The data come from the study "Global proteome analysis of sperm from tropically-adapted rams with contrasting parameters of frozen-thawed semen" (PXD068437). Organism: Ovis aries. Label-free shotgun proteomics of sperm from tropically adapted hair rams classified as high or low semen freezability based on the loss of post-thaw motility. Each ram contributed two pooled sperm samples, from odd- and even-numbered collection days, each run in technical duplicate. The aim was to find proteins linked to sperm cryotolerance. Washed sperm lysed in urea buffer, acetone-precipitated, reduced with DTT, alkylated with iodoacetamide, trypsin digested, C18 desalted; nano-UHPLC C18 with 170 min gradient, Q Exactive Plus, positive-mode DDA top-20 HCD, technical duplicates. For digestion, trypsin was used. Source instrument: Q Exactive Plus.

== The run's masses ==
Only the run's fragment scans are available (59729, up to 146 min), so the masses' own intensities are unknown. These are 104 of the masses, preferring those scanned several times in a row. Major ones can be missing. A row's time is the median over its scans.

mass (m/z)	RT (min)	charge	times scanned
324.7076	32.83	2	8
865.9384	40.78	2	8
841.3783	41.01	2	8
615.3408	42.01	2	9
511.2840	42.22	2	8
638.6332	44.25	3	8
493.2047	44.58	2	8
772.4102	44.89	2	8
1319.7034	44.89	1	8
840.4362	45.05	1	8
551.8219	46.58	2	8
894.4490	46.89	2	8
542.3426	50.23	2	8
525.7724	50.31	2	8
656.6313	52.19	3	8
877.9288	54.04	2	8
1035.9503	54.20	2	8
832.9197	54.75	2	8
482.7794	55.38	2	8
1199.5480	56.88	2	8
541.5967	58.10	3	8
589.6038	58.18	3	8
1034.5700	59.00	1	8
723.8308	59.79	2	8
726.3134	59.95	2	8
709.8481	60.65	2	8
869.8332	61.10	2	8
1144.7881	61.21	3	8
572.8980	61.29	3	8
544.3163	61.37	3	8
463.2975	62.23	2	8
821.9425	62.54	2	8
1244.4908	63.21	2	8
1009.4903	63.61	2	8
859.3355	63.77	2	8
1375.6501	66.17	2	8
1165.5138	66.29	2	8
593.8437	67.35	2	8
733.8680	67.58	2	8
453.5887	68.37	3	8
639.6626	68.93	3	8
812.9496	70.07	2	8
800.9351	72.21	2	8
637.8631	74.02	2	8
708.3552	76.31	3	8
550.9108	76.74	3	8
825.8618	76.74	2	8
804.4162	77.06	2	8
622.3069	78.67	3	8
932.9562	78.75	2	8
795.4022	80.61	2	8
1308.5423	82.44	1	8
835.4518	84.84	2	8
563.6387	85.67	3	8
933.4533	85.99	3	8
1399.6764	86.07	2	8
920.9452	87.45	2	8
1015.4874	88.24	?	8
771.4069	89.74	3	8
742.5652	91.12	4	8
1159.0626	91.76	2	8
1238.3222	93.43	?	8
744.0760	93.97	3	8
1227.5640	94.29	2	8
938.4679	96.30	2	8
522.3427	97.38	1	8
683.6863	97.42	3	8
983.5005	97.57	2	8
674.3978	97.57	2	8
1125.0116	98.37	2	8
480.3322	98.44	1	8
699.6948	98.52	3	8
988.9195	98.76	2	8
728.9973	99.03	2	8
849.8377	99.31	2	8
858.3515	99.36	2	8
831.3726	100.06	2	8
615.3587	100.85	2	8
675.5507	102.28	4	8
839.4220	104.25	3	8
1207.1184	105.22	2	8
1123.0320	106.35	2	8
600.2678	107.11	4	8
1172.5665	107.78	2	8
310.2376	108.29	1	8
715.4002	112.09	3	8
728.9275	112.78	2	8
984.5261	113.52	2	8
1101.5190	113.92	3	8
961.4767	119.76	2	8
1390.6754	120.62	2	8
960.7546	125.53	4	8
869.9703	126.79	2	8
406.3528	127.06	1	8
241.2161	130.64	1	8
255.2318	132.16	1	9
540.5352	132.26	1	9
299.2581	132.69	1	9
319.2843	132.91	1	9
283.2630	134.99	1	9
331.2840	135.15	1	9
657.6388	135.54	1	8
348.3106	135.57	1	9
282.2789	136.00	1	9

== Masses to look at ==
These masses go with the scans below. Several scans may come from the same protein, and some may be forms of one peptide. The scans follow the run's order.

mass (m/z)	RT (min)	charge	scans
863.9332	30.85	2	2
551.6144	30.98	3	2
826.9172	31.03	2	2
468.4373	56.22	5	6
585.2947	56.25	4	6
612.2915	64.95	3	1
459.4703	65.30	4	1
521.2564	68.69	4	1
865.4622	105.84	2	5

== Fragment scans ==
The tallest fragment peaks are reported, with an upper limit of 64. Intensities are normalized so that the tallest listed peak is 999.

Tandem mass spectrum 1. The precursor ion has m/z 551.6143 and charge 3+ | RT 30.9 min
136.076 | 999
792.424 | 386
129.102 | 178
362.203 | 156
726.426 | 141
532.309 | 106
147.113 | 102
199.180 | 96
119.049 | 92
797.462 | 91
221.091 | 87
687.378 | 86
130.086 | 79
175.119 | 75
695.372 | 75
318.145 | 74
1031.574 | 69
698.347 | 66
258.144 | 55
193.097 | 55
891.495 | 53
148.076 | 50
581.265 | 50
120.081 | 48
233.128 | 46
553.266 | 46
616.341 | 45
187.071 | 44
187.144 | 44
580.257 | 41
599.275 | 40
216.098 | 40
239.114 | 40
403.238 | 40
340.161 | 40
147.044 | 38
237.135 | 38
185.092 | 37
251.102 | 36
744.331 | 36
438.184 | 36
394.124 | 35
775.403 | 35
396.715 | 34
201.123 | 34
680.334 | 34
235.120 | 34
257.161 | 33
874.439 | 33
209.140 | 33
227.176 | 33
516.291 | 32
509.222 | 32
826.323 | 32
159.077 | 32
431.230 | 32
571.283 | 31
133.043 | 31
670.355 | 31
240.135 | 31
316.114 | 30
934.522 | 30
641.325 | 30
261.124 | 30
Fragment ions:
129.10: y(1)-H2O
130.09: y(1)-NH3
136.08: Y immonium
147.11: y(1)
159.08: internal GT
193.10: a(2)
201.12: internal IS
209.14: internal HV-CO
216.10: internal SQ
221.09: b(2)
233.13: internal PY-CO
237.14: internal HV
239.11: internal TH
257.16: y(2)-H2O
258.14: y(2)-NH3
261.12: internal PY
318.15: internal PYG
340.16: internal TTH
362.20: y(3)
396.72: y(7)++
431.23: internal PYGI
532.31: y(5)
695.37: y(6)
744.33: b(7)-H2O
775.40: y(7)-NH3
792.42: y(7)
891.50: y(8)
Peptide: YGTTTTHVPYGISQK
Reliability: high, 99%

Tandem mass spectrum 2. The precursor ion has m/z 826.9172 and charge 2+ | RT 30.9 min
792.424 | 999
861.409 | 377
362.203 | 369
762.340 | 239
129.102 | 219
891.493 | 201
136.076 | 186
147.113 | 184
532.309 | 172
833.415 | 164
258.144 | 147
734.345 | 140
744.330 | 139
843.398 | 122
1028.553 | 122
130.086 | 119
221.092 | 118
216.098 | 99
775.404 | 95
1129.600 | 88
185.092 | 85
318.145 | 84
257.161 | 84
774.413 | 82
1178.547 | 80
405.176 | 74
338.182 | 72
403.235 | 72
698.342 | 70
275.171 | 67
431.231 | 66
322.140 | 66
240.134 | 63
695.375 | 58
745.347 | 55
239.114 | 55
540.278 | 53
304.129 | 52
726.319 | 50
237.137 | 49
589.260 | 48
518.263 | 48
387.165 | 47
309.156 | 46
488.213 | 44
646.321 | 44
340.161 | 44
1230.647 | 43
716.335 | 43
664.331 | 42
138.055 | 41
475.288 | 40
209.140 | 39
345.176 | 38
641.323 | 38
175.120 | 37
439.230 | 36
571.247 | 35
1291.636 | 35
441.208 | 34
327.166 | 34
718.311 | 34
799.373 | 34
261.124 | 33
Same neutral mass as scan 1, at another charge and at about the same time. The peaks in common include scan 1's b(2), y(1), y(3), y(5), y(6), y(7) and y(8).
Fragment ions:
129.10: y(1)-H2O
130.09: y(1)-NH3
136.08: Y immonium
147.11: y(1)
209.14: internal HV-CO
216.10: internal SQ
221.09: b(2)
237.14: internal HV
239.11: internal TH
257.16: y(2)-H2O
258.14: y(2)-NH3
261.12: internal PY
275.17: y(2)
304.13: b(3)-H2O
318.15: internal PYG
322.14: b(3)
338.18: internal THV
340.16: internal TTH
345.18: y(3)-NH3
362.20: y(3)
405.18: b(4)-H2O
431.23: internal PYGI
439.23: internal TTHV
441.21: internal TTTH
475.29: y(4)
518.26: internal PYGIS
532.31: y(5)
646.32: b(12)++
695.38: y(6)
734.35: a(7)
744.33: b(7)-H2O
745.35: b(14)-NH3++
762.34: b(7)
774.41: y(7)-H2O
775.40: y(7)-NH3
792.42: y(7)
833.42: a(8)
843.40: b(8)-H2O
861.41: b(8)
891.49: y(8)
1028.55: y(9)
1129.60: y(10)
1178.55: b(11)
1230.65: y(11)
1291.64: b(12)
Peptide: YGTTTTHVPYGISQK
Reliability: high, 99%

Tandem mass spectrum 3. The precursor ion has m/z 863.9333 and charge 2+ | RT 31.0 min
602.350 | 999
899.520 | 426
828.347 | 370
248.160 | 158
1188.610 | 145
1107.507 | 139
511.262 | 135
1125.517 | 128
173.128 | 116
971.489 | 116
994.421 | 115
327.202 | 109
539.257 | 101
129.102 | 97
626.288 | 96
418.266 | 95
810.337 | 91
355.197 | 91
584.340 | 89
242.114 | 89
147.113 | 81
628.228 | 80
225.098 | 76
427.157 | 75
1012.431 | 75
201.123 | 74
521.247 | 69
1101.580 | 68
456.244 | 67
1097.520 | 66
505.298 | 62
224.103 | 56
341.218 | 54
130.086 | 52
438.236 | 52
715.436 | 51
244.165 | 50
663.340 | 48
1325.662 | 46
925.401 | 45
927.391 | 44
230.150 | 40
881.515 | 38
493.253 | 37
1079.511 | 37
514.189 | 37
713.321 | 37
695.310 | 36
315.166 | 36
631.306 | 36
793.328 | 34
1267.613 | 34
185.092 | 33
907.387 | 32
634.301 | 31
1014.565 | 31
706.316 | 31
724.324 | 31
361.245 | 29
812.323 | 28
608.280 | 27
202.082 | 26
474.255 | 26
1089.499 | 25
Fragment ions: none made
Peptide: no reliable match

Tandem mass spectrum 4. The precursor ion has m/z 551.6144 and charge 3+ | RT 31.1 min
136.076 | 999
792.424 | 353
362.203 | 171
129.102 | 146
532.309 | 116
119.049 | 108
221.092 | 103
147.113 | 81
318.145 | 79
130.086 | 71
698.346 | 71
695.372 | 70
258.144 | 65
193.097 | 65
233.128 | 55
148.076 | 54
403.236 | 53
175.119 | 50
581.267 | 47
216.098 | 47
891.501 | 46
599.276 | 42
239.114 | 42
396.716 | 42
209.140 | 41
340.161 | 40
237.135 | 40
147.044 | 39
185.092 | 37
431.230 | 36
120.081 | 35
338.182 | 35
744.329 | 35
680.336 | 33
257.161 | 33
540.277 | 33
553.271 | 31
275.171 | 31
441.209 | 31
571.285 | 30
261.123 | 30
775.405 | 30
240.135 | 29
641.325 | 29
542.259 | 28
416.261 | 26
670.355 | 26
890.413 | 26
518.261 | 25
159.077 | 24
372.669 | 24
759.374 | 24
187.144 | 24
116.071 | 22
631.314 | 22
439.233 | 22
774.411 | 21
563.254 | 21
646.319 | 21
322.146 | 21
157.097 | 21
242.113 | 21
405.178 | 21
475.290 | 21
Same precursor as scan 1 and at about the same time. Shared peaks include that scan's b(2), y(1), y(3), y(5), y(6), y(7), y(7)++ and y(8).
Fragment ions:
129.10: y(1)-H2O
130.09: y(1)-NH3
136.08: Y immonium
147.11: y(1)
159.08: internal GT
193.10: a(2)
209.14: internal HV-CO
216.10: internal SQ
221.09: b(2)
233.13: internal PY-CO
237.14: internal HV
239.11: internal TH
257.16: y(2)-H2O
258.14: y(2)-NH3
261.12: internal PY
275.17: y(2)
318.15: internal PYG
338.18: internal THV
340.16: internal TTH
362.20: y(3)
372.67: b(7)-H2O++
396.72: y(7)++
405.18: b(4)-H2O
431.23: internal PYGI
439.23: internal TTHV
441.21: internal TTTH
475.29: y(4)
518.26: internal PYGIS
532.31: y(5)
646.32: b(12)++
695.37: y(6)
744.33: b(7)-H2O
774.41: y(7)-H2O
775.41: y(7)-NH3
792.42: y(7)
891.50: y(8)
Peptide: YGTTTTHVPYGISQK
Reliability: high, 99%

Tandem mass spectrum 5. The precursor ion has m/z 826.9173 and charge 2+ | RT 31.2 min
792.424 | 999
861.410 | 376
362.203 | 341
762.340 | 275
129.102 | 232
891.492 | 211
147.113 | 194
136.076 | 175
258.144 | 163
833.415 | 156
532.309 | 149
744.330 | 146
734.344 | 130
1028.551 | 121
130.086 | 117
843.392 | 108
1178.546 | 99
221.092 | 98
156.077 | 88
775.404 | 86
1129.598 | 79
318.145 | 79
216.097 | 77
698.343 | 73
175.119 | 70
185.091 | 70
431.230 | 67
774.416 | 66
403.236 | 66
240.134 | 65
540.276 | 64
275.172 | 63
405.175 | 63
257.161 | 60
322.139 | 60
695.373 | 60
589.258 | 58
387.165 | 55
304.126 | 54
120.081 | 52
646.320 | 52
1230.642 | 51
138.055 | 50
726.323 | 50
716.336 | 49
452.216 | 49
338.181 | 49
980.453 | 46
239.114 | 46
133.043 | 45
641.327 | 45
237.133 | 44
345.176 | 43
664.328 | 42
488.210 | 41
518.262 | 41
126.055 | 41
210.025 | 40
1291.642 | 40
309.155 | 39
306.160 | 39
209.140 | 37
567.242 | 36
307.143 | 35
The same precursor as scan 2 and at about the same time. Shared peaks include scan 2's y(3), y(5), y(6), y(7), y(8), y(9), y(10) and y(11).
Fragment ions:
129.10: y(1)-H2O
130.09: y(1)-NH3
136.08: Y immonium
147.11: y(1)
209.14: internal HV-CO
216.10: internal SQ
221.09: b(2)
237.13: internal HV
239.11: internal TH
257.16: y(2)-H2O
258.14: y(2)-NH3
275.17: y(2)
304.13: b(3)-H2O
318.15: internal PYG
322.14: b(3)
338.18: internal THV
345.18: y(3)-NH3
362.20: y(3)
405.18: b(4)-H2O
431.23: internal PYGI
518.26: internal PYGIS
532.31: y(5)
646.32: b(12)++
695.37: y(6)
734.34: a(7)
744.33: b(7)-H2O
762.34: b(7)
774.42: y(7)-H2O
775.40: y(7)-NH3
792.42: y(7)
833.42: a(8)
843.39: b(8)-H2O
861.41: b(8)
891.49: y(8)
1028.55: y(9)
1129.60: y(10)
1178.55: b(11)
1230.64: y(11)
1291.64: b(12)
Peptide: YGTTTTHVPYGISQK
Reliability: high, 99%

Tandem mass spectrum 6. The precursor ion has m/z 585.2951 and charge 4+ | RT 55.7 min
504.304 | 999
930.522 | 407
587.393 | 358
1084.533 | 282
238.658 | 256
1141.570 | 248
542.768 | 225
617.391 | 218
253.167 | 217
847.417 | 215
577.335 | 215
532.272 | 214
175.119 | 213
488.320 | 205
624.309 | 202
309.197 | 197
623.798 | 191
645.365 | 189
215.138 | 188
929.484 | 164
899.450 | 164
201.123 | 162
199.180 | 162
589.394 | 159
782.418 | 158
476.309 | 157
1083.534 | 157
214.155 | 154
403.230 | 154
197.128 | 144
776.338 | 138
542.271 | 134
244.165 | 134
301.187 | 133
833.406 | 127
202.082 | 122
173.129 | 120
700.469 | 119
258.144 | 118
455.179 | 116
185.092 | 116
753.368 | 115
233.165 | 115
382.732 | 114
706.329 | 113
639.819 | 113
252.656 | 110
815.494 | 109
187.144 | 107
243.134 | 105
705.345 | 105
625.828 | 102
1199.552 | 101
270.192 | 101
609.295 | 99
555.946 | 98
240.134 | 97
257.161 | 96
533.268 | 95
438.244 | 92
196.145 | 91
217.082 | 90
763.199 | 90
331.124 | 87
Fragment ions:
175.12: b(3)-H2O++
252.66: b(4)++
253.17: b(2)-NH3
257.16: y(2)-H2O
258.14: y(2)-NH3
270.19: b(2)
309.20: b(5)++
382.73: b(6)++
403.23: y(4)
476.31: a(4)
504.30: b(4)
532.27: y(5)
589.39: a(5)
617.39: b(5)
639.82: b(10)++
645.37: y(6)
705.35: b(11)++
782.42: y(7)
847.42: b(13)++
929.48: y(8)
1141.57: b(9)
Peptide: IRPHLFFDDHMFHIEGAQK
Reliability: high, 99%

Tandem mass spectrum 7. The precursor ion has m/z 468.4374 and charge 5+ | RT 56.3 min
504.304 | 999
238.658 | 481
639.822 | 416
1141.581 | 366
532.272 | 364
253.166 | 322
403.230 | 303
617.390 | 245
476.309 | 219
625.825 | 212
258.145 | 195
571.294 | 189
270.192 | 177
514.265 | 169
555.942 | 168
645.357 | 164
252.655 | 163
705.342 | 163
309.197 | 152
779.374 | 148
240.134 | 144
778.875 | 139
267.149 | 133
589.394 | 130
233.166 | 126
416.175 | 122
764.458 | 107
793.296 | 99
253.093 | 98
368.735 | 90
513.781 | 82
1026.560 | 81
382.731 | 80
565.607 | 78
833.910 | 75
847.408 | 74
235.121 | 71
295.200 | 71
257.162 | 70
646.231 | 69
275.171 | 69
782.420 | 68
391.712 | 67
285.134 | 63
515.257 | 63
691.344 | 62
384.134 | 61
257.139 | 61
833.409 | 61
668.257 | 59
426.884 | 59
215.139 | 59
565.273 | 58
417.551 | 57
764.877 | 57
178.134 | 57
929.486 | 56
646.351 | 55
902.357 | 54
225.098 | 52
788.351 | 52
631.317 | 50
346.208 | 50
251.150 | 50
The same neutral mass as scan 6, in a different charge state. The peaks in common include scan 6's b(10)++, b(11)++, b(13)++, y(4), y(5), y(6), y(7) and y(8).
Fragment ions:
225.10: internal DH-CO
235.12: internal PH
251.15: internal HL
252.66: b(4)++
253.09: internal DH
253.17: b(2)-NH3
257.14: internal FH-CO
257.16: y(2)-H2O
258.15: y(2)-NH3
270.19: b(2)
275.17: y(2)
285.13: internal FH
309.20: b(5)++
346.21: y(3)
382.73: b(6)++
384.13: internal DHM
391.71: y(7)++
403.23: y(4)
416.18: internal HMF
426.88: b(10)+++
476.31: a(4)
504.30: b(4)
513.78: b(8)++
514.27: y(5)-H2O
532.27: y(5)
565.27: b(13)+++
565.61: b(13)+++ M+1
571.29: b(9)++
589.39: a(5)
617.39: b(5)
639.82: b(10)++
645.36: y(6)
705.34: b(11)++
764.46: b(6)
778.88: b(12)++
779.37: b(12)++ M+1
782.42: y(7)
847.41: b(13)++
929.49: y(8)
1026.56: b(8)
1141.58: b(9)
Peptide: IRPHLFFDDHMFHIEGAQK
Reliability: high, 99%

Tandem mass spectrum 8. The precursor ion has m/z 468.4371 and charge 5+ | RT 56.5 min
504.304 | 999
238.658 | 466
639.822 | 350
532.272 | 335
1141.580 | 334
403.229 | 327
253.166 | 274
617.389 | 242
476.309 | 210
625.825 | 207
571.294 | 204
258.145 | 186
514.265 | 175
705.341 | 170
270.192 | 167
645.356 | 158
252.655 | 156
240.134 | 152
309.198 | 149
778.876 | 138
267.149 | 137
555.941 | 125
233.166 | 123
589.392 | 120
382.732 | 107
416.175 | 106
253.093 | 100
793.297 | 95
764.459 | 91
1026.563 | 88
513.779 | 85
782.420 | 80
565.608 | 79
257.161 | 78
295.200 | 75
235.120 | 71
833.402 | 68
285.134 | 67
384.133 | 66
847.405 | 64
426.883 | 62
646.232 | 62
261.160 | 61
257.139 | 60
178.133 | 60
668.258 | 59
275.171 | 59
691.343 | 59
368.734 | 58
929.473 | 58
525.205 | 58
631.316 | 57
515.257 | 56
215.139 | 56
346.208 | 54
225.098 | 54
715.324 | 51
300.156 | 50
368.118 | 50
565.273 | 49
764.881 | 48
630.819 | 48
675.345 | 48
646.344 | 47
The same precursor as scan 7 and at about the same time. The peaks in common include that scan's b(13)++, b(13)+++, y(2), y(3), y(4), y(5), y(6) and y(7).
Fragment ions:
225.10: internal DH-CO
233.17: internal LF-CO
235.12: internal PH
252.66: b(4)++
253.09: internal DH
253.17: b(2)-NH3
257.14: internal FH-CO
257.16: y(2)-H2O
258.15: y(2)-NH3
261.16: internal LF
270.19: b(2)
275.17: y(2)
285.13: internal FH
300.16: internal IEG
309.20: b(5)++
346.21: y(3)
368.12: internal DDH
382.73: b(6)++
384.13: internal DHM
403.23: y(4)
416.18: internal HMF
426.88: b(10)+++
476.31: a(4)
504.30: b(4)
513.78: b(8)++
514.27: y(5)-H2O
532.27: y(5)
565.27: b(13)+++
565.61: b(13)+++ M+1
571.29: b(9)++
589.39: a(5)
617.39: b(5)
630.82: b(10)-H2O++
631.32: b(10)-H2O++ M+1
639.82: b(10)++
645.36: y(6)
705.34: b(11)++
764.46: b(6)
778.88: b(12)++
782.42: y(7)
847.41: b(13)++
1141.58: b(9)
Peptide: IRPHLFFDDHMFHIEGAQK
Reliability: high, 99%

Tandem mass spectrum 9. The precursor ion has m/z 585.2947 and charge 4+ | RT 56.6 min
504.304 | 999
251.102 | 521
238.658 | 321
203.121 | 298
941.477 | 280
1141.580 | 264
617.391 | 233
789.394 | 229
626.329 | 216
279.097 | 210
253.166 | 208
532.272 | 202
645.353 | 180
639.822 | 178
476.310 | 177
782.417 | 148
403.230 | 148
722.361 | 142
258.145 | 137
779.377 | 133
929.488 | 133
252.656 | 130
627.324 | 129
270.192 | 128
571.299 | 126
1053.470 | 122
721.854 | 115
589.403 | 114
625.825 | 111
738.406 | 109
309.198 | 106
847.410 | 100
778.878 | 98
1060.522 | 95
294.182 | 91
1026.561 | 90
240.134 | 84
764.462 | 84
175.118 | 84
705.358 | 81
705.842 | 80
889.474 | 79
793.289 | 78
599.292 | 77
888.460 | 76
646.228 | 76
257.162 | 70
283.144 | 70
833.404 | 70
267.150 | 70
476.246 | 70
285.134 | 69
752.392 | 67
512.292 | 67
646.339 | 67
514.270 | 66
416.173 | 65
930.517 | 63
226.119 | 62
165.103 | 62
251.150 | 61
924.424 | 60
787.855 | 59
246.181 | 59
Same neutral mass as scan 8, at another charge and at about the same time. Shared peaks include scan 8's b(9)++, b(10)++, b(12)++, b(13)++, y(4), y(5), y(6) and y(7).
Fragment ions:
175.12: b(3)-H2O++
251.15: internal HL
252.66: b(4)++
253.17: b(2)-NH3
257.16: y(2)-H2O
258.15: y(2)-NH3
270.19: b(2)
285.13: internal FH
309.20: b(5)++
403.23: y(4)
416.17: internal HMF
476.31: a(4)
504.30: b(4)
514.27: y(5)-H2O
532.27: y(5)
571.30: b(9)++
599.29: y(10)++
617.39: b(5)
639.82: b(10)++
645.35: y(6)
764.46: b(6)
778.88: b(12)++
779.38: b(12)++ M+1
782.42: y(7)
787.86: y(13)++
847.41: b(13)++
929.49: y(8)
1026.56: b(8)
1060.52: y(9)
1141.58: b(9)
Peptide: IRPHLFFDDHMFHIEGAQK
Reliability: high, 99%

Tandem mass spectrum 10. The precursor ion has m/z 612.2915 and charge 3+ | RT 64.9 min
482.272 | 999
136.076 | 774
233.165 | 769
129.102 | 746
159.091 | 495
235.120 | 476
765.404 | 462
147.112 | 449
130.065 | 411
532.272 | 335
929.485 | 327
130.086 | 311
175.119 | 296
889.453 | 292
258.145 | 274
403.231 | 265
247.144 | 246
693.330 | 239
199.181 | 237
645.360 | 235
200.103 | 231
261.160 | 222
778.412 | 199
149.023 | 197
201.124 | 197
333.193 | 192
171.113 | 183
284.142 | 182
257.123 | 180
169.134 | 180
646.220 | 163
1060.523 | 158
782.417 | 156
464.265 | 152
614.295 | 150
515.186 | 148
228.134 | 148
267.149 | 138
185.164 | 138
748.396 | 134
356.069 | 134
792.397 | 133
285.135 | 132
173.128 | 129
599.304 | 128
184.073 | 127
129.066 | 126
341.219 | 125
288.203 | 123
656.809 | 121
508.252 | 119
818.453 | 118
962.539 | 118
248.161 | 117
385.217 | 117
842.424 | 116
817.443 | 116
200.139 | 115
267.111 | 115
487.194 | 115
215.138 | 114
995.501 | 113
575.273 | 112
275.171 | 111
Relative to scan 8, this peptide measures about 503.30 Da lighter. The peaks in common include that scan's y(2), y(4), y(5), y(6) and y(7). Moved by the same mass: scan 8's b(6) to 261.16 (b(2) here).
Fragment ions:
129.10: y(1)-H2O
130.09: y(1)-NH3
147.11: y(1)
233.17: a(2)
257.12: internal GAQ
258.15: y(2)-NH3
261.16: b(2)
275.17: y(2)
385.22: y(4)-H2O
403.23: y(4)
515.19: internal FDDH
532.27: y(5)
599.30: y(10)++
645.36: y(6)
656.81: y(11)++
782.42: y(7)
929.49: y(8)
1060.52: y(9)
Peptide: LFFDDHMFHIEGAQK
Reliability: high, 99%

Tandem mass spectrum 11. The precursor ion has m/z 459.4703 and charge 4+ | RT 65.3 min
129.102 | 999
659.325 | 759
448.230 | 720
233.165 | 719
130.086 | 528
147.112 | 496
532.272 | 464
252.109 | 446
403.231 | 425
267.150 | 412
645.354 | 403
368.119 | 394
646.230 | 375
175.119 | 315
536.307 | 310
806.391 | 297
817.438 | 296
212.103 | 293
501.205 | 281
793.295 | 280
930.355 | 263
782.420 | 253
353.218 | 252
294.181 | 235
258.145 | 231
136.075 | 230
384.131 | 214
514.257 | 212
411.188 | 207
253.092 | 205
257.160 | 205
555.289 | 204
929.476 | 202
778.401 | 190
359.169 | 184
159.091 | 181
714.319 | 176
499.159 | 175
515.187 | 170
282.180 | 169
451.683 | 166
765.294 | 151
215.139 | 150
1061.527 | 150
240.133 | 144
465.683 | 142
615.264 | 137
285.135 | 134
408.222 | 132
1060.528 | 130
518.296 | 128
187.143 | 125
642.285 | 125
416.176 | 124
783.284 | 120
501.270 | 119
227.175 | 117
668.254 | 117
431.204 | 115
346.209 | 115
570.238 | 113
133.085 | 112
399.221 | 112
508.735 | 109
Same neutral mass as scan 10, at another charge and at about the same time. Recurring here: that scan's y(1), y(4), y(5), y(6), y(7), y(8) and y(9).
Fragment ions:
129.10: y(1)-H2O
130.09: y(1)-NH3
147.11: y(1)
233.17: a(2)
257.16: y(2)-H2O
258.15: y(2)-NH3
346.21: y(3)
368.12: internal DDH
384.13: internal DHM
403.23: y(4)
408.22: b(3)
416.18: internal HMF
499.16: internal DDHM
514.26: y(5)-H2O
515.19: internal FDDH
532.27: y(5)
645.35: y(6)
714.32: y(12)++
782.42: y(7)
929.48: y(8)
1060.53: y(9)
1061.53: y(9) M+1
Peptide: LFFDDHMFHIEGAQK
Reliability: high, 99%

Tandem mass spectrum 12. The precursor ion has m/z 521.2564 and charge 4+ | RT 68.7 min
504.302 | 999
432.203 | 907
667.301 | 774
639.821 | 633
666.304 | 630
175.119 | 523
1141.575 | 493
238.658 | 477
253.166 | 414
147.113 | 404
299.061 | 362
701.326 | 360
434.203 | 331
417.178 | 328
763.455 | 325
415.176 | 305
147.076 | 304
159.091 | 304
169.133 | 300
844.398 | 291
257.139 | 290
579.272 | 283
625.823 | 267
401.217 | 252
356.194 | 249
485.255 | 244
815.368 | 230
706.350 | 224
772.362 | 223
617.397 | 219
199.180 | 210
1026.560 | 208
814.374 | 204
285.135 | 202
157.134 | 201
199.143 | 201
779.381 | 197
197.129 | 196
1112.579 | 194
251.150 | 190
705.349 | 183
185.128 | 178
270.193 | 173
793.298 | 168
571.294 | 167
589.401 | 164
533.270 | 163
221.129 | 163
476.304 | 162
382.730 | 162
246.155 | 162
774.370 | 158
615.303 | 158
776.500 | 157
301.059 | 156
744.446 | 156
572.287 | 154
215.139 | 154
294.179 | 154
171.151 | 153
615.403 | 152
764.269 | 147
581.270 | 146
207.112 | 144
Compared with scan 8, this peptide measures about 256.15 Da lighter. Shared peaks include scan 8's b(2), b(4), b(5), b(6)++, b(9), b(9)++, b(10)++ and b(11)++. Shifted by that mass: scan 8's y(4) to 147.08 (y(2) here).
Fragment ions:
147.08: y(2)
175.12: b(3)-H2O++
253.17: b(2)-NH3
270.19: b(2)
382.73: b(6)++
504.30: b(4)
571.29: b(9)++
617.40: b(5)
639.82: b(10)++
705.35: b(11)++
1026.56: b(8)
1141.58: b(9)
Peptide: IRPHLFFDDHMFHIEGA
Reliability: high, 99%

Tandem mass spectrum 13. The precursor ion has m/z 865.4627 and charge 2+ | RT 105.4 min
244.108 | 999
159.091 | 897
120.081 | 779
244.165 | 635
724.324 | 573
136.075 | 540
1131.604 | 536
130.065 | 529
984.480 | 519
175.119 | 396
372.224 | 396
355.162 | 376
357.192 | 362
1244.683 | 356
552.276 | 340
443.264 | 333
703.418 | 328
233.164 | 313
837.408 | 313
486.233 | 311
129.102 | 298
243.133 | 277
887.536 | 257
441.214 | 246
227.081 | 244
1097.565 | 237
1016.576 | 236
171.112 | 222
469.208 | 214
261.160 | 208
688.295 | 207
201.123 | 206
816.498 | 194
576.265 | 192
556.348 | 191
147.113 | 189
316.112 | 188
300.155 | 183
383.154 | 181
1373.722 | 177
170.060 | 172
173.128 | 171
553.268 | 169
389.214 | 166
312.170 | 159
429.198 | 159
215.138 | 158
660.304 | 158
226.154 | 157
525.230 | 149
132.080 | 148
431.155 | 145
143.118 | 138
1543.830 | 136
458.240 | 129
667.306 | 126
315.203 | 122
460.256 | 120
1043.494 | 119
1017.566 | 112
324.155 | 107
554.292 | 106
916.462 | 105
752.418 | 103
Fragment ions:
120.08: F immonium
129.10: y(1)-H2O
143.12: internal GL-CO
147.11: y(1)
159.09: W immonium
171.11: internal GL
215.14: internal LE-CO
226.15: y(2)-H2O
233.16: internal LF-CO
243.13: internal LE
244.11: b(2)
244.17: y(2)
261.16: internal LF
300.16: internal GLE
315.20: y(3)
316.11: internal DEA
357.19: b(3)
372.22: y(4)
429.20: internal IDEA
443.26: y(5)
458.24: a(4)
486.23: b(4)
556.35: y(6)
703.42: y(7)
816.50: y(8)
887.54: y(9)
1016.58: y(10)
1131.60: y(11)
1244.68: y(12)
1373.72: y(13)
1543.83: y(15)
Peptide: WGLEIDEALFLAGAPK
Reliability: high, 99%

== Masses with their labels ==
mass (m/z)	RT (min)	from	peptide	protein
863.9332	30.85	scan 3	no label	-
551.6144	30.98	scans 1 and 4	YGTTTTHVPYGISQK	NT5C1B
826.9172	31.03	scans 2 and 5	YGTTTTHVPYGISQK	NT5C1B
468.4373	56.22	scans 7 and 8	IRPHLFFDDHMFHIEGAQK	NT5C1B
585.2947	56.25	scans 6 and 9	IRPHLFFDDHMFHIEGAQK	NT5C1B
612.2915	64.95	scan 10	LFFDDHMFHIEGAQK	NT5C1B
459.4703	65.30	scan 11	LFFDDHMFHIEGAQK	NT5C1B
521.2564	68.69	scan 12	IRPHLFFDDHMFHIEGA	NT5C1B
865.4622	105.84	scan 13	WGLEIDEALFLAGAPK	NT5C1B

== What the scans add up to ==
- Scans 1, 2, 4, 5, 6, 7, 8, 9, 10, 11, 12 and 13: 5 peptides of 5'-nucleotidase, cytosolic IB (NT5C1B, A0AC11BYX9). These scans cover residues 562-577 and 584-617 of its 617 residues.